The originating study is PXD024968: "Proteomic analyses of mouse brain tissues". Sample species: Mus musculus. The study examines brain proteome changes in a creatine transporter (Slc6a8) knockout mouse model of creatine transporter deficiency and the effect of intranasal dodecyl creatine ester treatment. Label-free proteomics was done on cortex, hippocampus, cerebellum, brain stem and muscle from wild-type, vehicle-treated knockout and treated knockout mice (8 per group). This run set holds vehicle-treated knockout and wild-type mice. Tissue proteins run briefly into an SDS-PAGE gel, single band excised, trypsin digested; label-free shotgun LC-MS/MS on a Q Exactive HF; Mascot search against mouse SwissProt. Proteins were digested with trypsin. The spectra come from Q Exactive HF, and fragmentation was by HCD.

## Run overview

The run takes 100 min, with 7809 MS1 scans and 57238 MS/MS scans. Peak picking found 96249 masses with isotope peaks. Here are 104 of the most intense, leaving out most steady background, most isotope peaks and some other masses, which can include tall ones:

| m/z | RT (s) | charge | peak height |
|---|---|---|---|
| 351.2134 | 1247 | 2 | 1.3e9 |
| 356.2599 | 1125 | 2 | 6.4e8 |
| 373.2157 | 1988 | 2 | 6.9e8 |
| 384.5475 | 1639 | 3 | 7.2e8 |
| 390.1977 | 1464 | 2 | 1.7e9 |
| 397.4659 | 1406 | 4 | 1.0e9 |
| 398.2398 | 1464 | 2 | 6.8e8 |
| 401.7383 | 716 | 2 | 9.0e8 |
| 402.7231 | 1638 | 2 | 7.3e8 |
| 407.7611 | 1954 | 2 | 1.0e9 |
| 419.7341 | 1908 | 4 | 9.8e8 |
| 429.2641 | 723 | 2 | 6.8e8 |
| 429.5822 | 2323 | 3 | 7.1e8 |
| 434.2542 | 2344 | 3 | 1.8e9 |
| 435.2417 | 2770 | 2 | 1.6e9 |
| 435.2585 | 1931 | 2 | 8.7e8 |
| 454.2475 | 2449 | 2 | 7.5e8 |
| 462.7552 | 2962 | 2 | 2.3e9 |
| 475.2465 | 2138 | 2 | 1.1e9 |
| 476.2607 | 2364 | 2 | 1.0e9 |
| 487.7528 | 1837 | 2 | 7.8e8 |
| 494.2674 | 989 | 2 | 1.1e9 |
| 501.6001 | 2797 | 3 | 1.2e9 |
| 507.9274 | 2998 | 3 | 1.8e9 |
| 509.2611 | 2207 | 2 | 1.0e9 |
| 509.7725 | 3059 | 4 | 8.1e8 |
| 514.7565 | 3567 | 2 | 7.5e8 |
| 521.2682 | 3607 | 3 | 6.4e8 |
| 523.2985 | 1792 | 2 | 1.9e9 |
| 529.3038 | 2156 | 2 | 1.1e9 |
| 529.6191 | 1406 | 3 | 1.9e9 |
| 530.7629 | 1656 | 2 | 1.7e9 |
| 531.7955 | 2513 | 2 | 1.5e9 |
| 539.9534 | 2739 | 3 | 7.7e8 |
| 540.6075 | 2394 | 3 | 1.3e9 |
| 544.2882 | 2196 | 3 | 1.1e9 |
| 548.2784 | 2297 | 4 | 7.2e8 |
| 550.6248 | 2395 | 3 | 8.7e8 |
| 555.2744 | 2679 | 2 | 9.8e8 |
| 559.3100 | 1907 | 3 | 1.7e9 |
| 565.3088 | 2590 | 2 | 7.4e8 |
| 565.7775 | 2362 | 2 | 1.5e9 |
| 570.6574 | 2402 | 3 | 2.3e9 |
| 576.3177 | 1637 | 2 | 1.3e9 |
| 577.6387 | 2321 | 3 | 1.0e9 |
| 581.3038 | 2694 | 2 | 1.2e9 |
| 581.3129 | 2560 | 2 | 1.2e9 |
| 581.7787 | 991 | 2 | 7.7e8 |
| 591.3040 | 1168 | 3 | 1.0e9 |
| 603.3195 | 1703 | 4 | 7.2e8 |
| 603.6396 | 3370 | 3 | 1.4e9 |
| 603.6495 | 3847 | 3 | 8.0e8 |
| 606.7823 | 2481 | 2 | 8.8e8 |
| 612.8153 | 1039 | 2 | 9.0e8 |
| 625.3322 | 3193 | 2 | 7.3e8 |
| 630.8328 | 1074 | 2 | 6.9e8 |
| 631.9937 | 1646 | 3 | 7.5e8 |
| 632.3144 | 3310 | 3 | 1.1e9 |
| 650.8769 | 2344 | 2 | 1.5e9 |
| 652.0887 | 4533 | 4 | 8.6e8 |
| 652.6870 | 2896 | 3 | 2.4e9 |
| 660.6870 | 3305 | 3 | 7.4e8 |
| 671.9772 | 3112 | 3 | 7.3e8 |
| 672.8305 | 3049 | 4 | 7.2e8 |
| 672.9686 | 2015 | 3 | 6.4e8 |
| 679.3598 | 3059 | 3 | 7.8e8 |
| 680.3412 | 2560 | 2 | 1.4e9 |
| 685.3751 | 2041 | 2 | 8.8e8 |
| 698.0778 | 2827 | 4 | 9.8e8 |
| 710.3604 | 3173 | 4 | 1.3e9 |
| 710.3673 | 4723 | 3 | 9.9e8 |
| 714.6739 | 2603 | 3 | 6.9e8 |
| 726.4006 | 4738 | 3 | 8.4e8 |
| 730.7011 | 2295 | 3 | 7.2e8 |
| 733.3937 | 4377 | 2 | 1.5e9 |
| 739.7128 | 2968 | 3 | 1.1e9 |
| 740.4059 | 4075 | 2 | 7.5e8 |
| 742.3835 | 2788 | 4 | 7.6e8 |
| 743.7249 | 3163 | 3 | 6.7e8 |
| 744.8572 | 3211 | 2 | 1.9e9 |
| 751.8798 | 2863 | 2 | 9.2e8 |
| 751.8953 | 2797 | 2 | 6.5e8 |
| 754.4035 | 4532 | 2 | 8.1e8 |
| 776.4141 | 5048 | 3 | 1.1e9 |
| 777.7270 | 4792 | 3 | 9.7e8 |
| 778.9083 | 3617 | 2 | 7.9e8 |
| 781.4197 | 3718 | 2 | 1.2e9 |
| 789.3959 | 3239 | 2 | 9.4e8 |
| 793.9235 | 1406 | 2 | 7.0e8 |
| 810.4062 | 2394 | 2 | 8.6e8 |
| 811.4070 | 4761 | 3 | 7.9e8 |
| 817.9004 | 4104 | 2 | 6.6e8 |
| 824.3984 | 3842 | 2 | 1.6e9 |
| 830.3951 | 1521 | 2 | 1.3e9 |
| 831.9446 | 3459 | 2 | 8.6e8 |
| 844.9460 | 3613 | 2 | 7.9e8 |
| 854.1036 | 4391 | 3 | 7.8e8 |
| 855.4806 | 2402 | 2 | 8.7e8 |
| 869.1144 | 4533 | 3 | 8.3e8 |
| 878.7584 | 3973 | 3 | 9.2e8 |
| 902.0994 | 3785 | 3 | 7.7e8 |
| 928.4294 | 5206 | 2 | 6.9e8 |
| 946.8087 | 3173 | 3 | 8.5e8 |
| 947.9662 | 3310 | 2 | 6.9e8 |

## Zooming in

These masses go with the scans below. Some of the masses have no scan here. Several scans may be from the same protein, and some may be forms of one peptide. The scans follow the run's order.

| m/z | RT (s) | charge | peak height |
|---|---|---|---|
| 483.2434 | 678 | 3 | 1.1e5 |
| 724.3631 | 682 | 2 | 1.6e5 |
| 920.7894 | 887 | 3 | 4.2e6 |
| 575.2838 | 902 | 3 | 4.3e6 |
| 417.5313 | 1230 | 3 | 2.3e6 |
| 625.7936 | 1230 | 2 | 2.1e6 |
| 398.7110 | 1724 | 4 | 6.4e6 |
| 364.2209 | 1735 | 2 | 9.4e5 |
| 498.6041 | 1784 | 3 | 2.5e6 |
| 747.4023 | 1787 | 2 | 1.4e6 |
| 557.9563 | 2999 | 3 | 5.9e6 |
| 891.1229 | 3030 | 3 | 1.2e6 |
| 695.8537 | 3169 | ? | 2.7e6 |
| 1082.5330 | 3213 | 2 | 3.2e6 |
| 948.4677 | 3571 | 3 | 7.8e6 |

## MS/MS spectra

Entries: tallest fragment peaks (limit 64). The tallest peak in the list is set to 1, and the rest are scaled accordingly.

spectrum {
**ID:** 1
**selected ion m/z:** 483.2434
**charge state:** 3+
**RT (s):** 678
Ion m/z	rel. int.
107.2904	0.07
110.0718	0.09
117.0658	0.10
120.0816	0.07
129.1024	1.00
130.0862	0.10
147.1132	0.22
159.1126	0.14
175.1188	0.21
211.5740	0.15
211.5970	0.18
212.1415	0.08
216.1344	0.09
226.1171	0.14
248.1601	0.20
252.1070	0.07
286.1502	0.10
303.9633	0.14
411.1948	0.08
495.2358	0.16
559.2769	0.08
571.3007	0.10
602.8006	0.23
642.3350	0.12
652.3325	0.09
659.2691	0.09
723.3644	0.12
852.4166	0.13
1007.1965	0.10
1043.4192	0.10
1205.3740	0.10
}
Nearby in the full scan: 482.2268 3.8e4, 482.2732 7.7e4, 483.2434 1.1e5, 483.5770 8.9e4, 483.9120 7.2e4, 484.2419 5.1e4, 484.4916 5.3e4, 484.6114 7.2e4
Peaks accounted for:
110.0718 → H immonium
117.0658 → a2
120.0816 → F immonium
129.1024 → y1-H2O
130.0862 → y1-NH3
147.1132 → y1
216.1344 → a3
226.1171 → b3-H2O
248.1601 → y2
495.2358 → y8++
559.2769 → y9++
602.8006 → y10++
652.3325 → y11++
723.3644 → y6
852.4166 → y7
Leading candidate: GSVSKHEFQAETK - 0.99

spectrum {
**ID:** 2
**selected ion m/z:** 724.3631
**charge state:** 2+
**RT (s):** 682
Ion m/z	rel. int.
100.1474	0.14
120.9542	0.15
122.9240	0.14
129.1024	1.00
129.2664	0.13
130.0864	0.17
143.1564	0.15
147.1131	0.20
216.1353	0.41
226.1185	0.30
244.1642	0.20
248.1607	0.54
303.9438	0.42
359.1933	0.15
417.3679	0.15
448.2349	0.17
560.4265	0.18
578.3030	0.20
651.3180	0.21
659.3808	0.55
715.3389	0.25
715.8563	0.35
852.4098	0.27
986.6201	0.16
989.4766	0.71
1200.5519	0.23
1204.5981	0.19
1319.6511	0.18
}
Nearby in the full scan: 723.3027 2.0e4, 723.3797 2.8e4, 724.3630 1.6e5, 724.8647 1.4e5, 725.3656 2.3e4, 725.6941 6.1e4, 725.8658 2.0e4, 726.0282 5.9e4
The same neutral mass as scan 1, in a different charge state and at about the same time. The peaks in common include scan 1's y1, y2 and y7.
Peaks accounted for:
129.1024 → y1-H2O
130.0864 → y1-NH3
147.1131 → y1
216.1353 → a3
226.1185 → b3-H2O
248.1607 → y2
359.1933 → y3-H2O
448.2349 → y4
578.3030 → b6-H2O
651.3180 → b12++
715.8563 → p-NH3++
852.4098 → y7
989.4766 → y8
1200.5519 → b11
1204.5981 → y10
Leading candidate: GSVSKHEFQAETK - 0.99

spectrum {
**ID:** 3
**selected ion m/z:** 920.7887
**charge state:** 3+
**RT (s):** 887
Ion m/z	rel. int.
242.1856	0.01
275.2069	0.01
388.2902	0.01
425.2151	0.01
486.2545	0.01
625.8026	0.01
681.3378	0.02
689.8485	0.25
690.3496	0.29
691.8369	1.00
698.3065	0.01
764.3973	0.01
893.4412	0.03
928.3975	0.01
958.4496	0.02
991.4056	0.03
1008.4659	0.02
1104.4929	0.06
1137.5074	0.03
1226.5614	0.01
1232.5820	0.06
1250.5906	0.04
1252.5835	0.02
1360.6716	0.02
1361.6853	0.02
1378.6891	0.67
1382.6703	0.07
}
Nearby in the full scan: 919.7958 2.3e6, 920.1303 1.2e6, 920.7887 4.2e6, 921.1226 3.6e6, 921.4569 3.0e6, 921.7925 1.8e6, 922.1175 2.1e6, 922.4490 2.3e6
Peaks accounted for: -
Leading candidate: none found

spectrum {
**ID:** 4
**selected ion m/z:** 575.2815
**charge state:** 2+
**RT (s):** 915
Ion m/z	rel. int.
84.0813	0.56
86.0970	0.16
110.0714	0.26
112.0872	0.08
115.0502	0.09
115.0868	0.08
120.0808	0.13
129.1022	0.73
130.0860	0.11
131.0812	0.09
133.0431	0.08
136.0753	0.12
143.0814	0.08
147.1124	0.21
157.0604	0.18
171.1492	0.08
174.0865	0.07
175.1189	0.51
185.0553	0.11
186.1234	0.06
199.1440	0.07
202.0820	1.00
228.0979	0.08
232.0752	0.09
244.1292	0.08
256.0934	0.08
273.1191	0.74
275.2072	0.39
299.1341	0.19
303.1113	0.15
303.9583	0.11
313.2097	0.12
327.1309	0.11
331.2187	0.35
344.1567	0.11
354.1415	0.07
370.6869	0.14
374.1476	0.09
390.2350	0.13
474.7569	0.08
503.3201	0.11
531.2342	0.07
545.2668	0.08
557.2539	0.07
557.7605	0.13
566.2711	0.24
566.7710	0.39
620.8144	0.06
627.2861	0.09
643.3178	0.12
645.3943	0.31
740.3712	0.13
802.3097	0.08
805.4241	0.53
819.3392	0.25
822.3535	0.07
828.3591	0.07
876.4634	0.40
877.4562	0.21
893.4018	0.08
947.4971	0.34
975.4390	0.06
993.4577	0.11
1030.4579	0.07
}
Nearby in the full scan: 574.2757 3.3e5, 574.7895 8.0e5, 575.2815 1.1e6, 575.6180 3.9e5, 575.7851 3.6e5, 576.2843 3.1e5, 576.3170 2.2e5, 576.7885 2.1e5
Peaks accounted for:
110.0714 → H immonium
112.0872 → R-NH3 immonium
120.0808 → F immonium
131.0812 → a2
175.1189 → y1
313.2097 → y2-H2O
331.2187 → y2
566.2711 → p-H2O++
566.7710 → p-NH3++
802.3097 → b7-NH3
819.3392 → b7
975.4390 → b8
Leading candidate: ASFNHFDRR - 0.90

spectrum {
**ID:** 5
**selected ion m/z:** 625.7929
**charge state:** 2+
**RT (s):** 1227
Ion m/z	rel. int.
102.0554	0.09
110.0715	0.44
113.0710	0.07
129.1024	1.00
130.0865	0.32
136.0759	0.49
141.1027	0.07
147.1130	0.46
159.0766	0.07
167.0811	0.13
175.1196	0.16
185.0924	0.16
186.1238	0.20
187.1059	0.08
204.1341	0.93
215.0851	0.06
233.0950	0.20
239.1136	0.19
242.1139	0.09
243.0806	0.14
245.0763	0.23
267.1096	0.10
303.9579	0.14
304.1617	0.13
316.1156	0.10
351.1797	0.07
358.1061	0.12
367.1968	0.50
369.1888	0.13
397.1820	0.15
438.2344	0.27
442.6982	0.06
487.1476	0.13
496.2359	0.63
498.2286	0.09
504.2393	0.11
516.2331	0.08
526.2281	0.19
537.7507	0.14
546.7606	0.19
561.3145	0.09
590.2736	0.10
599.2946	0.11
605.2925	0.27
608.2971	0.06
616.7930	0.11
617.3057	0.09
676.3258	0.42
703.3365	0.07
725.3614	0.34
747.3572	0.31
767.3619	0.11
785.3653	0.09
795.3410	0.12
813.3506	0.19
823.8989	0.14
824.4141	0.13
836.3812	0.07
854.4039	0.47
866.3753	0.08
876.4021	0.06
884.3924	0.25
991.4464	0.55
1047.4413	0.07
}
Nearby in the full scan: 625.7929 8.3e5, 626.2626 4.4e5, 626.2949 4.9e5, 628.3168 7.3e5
Peaks accounted for:
102.0554 → E immonium
110.0715 → H immonium
129.1024 → y1-H2O
130.0865 → y1-NH3
136.0759 → Y immonium
147.1130 → y1
159.0766 → b2
186.1238 → y2-H2O
187.1059 → y2-NH3
204.1341 → y2
239.1136 → int TH
242.1139 → b3-H2O
267.1096 → int HE
367.1968 → y3
369.1888 → a4
397.1820 → b4
438.2344 → y4
442.6982 → b8++
496.2359 → y8++
498.2286 → a5
526.2281 → b5
537.7507 → y9-H2O++
546.7606 → y9++
590.2736 → y10++
616.7930 → p-H2O++
725.3614 → y6
795.3410 → b7-H2O
813.3506 → b7
854.4039 → y7
866.3753 → b8-H2O
884.3924 → b8
1047.4413 → b9
Leading candidate: ASTHETWAYGK - 0.99
Apparently also in the isolation window: EMDEAATAEER, 2+, precursor 626.26. Ions: y1 175.1196, y2 304.1617, y4 504.2393, y5 605.2925, y6 676.3258, y7 747.3572, y8 876.4021

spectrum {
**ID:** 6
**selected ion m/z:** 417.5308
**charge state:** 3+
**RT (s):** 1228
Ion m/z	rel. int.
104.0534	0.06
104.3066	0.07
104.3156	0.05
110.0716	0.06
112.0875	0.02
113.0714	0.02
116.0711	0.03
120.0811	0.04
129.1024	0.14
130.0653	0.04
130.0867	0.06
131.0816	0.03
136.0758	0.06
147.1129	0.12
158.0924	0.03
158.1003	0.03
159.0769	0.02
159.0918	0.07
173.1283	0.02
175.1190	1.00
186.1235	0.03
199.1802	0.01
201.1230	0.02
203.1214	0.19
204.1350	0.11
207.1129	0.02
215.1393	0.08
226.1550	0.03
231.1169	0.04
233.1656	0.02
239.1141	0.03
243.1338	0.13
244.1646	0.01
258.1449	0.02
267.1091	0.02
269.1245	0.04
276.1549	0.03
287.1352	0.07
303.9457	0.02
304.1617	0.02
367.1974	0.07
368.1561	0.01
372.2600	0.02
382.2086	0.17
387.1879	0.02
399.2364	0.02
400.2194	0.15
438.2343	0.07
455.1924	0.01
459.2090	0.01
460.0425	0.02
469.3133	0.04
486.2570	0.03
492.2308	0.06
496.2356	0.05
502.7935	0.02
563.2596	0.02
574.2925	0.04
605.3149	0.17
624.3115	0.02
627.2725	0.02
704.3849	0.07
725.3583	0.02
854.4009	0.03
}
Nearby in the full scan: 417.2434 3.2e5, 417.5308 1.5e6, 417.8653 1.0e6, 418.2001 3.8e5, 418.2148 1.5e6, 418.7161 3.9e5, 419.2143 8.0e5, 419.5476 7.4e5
Same neutral mass as scan 5, in a different charge state and at about the same time. The peaks in common include scan 5's b2, y1, y2, y3, y4, y6, y7 and y8++.
Peaks accounted for:
110.0716 → H immonium
129.1024 → y1-H2O
130.0867 → y1-NH3
131.0816 → a2
136.0758 → Y immonium
147.1129 → y1
159.0769 → b2
159.0918 → W immonium
186.1235 → y2-H2O
204.1350 → y2
367.1974 → y3
438.2343 → y4
496.2356 → y8++
624.3115 → y5
627.2725 → b6
725.3583 → y6
854.4009 → y7
Leading candidate: ASTHETWAYGK - 0.99

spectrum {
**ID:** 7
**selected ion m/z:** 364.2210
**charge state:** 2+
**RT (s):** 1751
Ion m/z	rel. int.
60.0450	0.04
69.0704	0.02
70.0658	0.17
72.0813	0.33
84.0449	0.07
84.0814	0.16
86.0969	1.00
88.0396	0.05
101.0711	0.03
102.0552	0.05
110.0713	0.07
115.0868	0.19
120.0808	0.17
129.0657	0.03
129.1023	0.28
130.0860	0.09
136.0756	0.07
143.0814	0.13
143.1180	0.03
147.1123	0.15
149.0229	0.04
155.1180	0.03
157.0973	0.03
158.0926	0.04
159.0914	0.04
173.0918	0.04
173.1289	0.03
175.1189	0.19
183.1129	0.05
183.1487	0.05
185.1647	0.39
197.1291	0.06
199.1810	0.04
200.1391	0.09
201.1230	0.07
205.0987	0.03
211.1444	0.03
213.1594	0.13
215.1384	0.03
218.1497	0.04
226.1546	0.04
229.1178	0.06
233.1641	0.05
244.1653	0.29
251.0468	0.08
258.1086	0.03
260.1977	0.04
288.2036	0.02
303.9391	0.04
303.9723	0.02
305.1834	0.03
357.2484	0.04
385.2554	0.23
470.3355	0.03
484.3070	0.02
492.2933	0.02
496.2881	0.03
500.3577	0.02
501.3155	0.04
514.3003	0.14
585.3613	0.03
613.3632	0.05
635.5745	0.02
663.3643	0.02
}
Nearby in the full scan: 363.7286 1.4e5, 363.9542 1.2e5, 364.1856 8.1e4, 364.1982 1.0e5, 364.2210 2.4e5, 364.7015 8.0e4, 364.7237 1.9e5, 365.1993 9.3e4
Peaks accounted for:
70.0658 → P immonium
84.0814 → K-NH3 immonium
86.0969 → L/I immonium
88.0396 → D immonium
115.0868 → a2
129.1023 → y1-H2O
130.0860 → y1-NH3
143.0814 → b2
147.1123 → y1
226.1546 → y2-H2O
244.1653 → y2
258.1086 → b3
357.2484 → y3
470.3355 → y4
585.3613 → y5
Leading candidate: AADILPK - 0.99

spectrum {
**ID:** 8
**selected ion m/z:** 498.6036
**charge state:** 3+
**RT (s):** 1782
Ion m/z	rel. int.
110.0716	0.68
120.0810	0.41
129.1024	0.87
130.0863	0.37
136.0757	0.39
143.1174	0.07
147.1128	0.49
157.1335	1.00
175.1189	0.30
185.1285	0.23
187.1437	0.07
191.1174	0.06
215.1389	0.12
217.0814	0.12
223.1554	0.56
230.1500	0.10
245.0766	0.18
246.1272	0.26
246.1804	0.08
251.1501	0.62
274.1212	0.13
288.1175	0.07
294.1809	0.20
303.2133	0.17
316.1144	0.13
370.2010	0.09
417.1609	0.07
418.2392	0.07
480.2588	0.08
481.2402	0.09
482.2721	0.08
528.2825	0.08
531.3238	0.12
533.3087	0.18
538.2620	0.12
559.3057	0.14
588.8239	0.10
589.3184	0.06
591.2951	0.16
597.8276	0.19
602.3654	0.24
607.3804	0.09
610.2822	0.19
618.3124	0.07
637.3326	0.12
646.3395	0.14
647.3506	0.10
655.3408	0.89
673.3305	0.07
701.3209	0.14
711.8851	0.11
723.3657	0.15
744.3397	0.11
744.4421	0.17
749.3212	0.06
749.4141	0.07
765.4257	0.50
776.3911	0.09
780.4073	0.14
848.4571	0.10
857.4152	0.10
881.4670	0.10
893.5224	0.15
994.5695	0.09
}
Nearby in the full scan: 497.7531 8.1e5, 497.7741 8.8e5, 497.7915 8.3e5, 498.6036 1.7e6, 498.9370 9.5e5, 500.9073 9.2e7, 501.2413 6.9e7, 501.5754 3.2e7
Peaks accounted for:
129.1024 → y1-H2O
130.0863 → y1-NH3
136.0757 → Y immonium
147.1128 → y1
157.1335 → a2
185.1285 → b2
217.0814 → int DE-CO
230.1500 → int TK
245.0766 → int DE
303.2133 → y2
316.1144 → int DEA
417.1609 → int DEAT
418.2392 → y3
531.3238 → y4
533.3087 → y9++
588.8239 → y10-H2O++
589.3184 → y10-NH3++
597.8276 → y10++
602.3654 → y5
646.3395 → y11-H2O++
655.3408 → y11++
711.8851 → y12++
765.4257 → y6
893.5224 → y7
994.5695 → y8
Leading candidate: ALDEATKYALDRK - 0.99

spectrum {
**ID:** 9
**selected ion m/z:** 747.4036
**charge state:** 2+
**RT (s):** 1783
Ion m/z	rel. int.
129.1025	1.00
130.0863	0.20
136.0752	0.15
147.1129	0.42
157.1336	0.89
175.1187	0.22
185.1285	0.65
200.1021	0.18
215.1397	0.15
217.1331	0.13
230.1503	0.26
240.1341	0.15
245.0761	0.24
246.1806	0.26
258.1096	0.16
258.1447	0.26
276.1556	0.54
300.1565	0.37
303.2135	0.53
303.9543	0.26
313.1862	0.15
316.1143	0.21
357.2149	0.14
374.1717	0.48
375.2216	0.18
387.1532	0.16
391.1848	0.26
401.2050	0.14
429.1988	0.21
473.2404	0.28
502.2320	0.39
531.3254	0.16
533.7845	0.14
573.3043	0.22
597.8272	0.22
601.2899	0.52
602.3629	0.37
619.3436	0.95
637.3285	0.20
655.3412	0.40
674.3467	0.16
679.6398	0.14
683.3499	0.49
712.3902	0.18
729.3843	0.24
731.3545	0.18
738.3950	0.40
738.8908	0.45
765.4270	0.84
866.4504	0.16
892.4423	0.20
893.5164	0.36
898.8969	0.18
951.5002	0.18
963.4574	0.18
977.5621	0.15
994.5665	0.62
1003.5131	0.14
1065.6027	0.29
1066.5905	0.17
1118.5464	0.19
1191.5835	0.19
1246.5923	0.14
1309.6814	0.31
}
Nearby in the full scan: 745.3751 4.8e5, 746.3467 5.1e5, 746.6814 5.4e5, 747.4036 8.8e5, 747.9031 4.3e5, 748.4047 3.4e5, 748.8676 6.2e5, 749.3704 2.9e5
The same neutral mass as scan 8, in a different charge state and at about the same time. The peaks in common include scan 8's y2, y4, y5, y6, y7, y8, y10++ and y11++.
Peaks accounted for:
129.1025 → y1-H2O
130.0863 → y1-NH3
136.0752 → Y immonium
147.1129 → y1
157.1336 → a2
185.1285 → b2
230.1503 → int TK
245.0761 → int DE
300.1565 → b3
303.2135 → y2
316.1143 → int DEA
401.2050 → a4
429.1988 → b4
473.2404 → b9-H2O++
531.3254 → y4
597.8272 → y10++
601.2899 → b6
602.3629 → y5
655.3412 → y11++
674.3467 → b12++
729.3843 → b7
738.3950 → p-H2O++
738.8908 → p-NH3++
765.4270 → y6
892.4423 → b8
893.5164 → y7
994.5665 → y8
1065.6027 → y9
1191.5835 → b11
1309.6814 → y11
Leading candidate: ALDEATKYALDRK - 0.99

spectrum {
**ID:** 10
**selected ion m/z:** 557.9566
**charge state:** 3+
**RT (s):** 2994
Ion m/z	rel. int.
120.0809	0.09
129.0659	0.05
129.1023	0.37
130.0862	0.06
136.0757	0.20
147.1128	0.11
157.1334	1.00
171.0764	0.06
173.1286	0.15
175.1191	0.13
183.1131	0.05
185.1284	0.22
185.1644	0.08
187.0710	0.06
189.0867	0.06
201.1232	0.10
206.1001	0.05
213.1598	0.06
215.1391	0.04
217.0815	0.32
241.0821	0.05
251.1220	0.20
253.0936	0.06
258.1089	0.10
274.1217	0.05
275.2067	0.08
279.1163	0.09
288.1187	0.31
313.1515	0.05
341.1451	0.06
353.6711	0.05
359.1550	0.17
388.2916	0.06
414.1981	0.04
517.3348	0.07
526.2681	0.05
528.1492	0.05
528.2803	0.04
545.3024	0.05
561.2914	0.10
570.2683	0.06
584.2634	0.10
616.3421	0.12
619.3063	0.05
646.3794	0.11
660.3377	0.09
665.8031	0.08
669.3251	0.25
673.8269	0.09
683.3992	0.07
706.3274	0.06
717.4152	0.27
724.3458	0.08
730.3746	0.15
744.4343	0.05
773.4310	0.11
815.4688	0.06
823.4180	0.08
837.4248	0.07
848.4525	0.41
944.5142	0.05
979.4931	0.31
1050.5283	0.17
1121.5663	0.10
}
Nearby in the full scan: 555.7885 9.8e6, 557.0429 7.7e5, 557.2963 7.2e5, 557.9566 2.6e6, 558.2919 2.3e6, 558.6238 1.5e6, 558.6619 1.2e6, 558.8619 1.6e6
Peaks accounted for: -
Leading candidate: no reliable match

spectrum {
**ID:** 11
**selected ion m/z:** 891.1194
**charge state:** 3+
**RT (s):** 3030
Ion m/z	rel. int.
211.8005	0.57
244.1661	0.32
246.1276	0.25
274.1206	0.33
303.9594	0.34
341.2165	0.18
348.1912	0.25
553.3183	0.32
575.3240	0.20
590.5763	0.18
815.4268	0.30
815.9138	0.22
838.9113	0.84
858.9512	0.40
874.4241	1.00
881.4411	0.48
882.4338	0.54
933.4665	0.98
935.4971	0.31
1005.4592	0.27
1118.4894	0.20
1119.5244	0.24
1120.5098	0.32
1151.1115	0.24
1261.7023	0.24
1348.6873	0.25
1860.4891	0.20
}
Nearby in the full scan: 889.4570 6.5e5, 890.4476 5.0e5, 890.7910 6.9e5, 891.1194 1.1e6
Peaks accounted for: -
Leading candidate: none found

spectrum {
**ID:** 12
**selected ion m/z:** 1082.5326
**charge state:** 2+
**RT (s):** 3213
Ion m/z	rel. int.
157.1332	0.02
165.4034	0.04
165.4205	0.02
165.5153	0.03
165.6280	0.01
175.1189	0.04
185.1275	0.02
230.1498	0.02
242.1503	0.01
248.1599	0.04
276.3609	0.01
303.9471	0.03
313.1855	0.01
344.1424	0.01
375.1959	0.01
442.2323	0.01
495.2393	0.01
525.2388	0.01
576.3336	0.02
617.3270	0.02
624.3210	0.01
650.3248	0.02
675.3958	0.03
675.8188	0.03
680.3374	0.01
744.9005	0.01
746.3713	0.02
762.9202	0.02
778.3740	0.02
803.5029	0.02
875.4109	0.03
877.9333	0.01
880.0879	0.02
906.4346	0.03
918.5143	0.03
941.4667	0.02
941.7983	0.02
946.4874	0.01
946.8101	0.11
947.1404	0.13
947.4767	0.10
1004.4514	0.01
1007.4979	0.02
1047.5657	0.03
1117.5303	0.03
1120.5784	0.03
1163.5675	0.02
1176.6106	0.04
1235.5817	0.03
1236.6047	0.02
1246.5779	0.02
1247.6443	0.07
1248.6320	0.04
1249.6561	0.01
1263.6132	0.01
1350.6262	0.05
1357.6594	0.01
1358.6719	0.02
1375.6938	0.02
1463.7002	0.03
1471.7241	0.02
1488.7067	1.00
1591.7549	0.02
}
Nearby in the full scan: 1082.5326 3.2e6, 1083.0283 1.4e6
Peaks accounted for: -
Leading candidate: unassigned

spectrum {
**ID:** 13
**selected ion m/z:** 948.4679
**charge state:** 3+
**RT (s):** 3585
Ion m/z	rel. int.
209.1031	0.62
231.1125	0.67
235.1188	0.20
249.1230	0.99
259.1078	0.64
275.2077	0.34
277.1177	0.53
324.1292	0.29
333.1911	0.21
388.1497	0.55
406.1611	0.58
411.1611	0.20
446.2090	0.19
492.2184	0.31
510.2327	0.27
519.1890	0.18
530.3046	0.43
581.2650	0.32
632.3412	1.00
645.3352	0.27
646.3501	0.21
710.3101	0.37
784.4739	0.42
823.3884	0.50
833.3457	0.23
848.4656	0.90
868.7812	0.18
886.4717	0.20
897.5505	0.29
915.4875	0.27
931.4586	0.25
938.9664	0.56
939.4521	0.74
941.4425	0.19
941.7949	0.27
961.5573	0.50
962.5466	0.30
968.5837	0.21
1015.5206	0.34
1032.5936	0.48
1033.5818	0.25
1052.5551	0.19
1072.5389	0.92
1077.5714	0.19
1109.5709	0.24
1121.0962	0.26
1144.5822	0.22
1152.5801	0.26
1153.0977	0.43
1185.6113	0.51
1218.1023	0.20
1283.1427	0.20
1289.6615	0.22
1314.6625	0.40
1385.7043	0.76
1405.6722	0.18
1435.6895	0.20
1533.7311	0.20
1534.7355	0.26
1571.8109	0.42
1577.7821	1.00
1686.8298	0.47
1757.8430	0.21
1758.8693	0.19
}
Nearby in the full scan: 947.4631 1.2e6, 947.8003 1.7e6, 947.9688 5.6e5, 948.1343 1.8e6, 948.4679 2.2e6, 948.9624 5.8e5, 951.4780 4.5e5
Peaks accounted for: -
Leading candidate: no confident match

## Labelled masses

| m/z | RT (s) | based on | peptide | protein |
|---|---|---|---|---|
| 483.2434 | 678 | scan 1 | GSVSKHEFQAETK | Trap1 |
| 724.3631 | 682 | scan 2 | GSVSKHEFQAETK | Trap1 |
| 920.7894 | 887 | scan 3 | not assigned | - |
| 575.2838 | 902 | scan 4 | ASFNHFDRR | Actn2 |
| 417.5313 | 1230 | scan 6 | ASTHETWAYGK | Actn2 |
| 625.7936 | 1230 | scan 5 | ASTHETWAYGK | Actn2 |
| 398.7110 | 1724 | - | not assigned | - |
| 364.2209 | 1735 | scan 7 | AADILPK | Trap1 |
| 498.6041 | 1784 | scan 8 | ALDEATKYALDRK | Acadm |
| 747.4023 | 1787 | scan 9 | ALDEATKYALDRK | Acadm |
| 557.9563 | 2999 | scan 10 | not assigned | - |
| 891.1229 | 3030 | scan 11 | not assigned | - |
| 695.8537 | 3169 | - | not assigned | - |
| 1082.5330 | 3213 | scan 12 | not assigned | - |
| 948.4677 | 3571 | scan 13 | not assigned | - |

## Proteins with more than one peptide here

- Scans 1, 2 and 7: 2 peptides of Heat shock protein 75 kDa, mitochondrial (Trap1, Q9CQN1). These scans cover residues 85-97 and 378-384 of its 706 residues.
- Scans 4, 5 and 6: 2 peptides of Alpha-actinin-2 (Actn2, Q9JI91). These scans cover residues 410-420 and 760-768 of its 894 residues.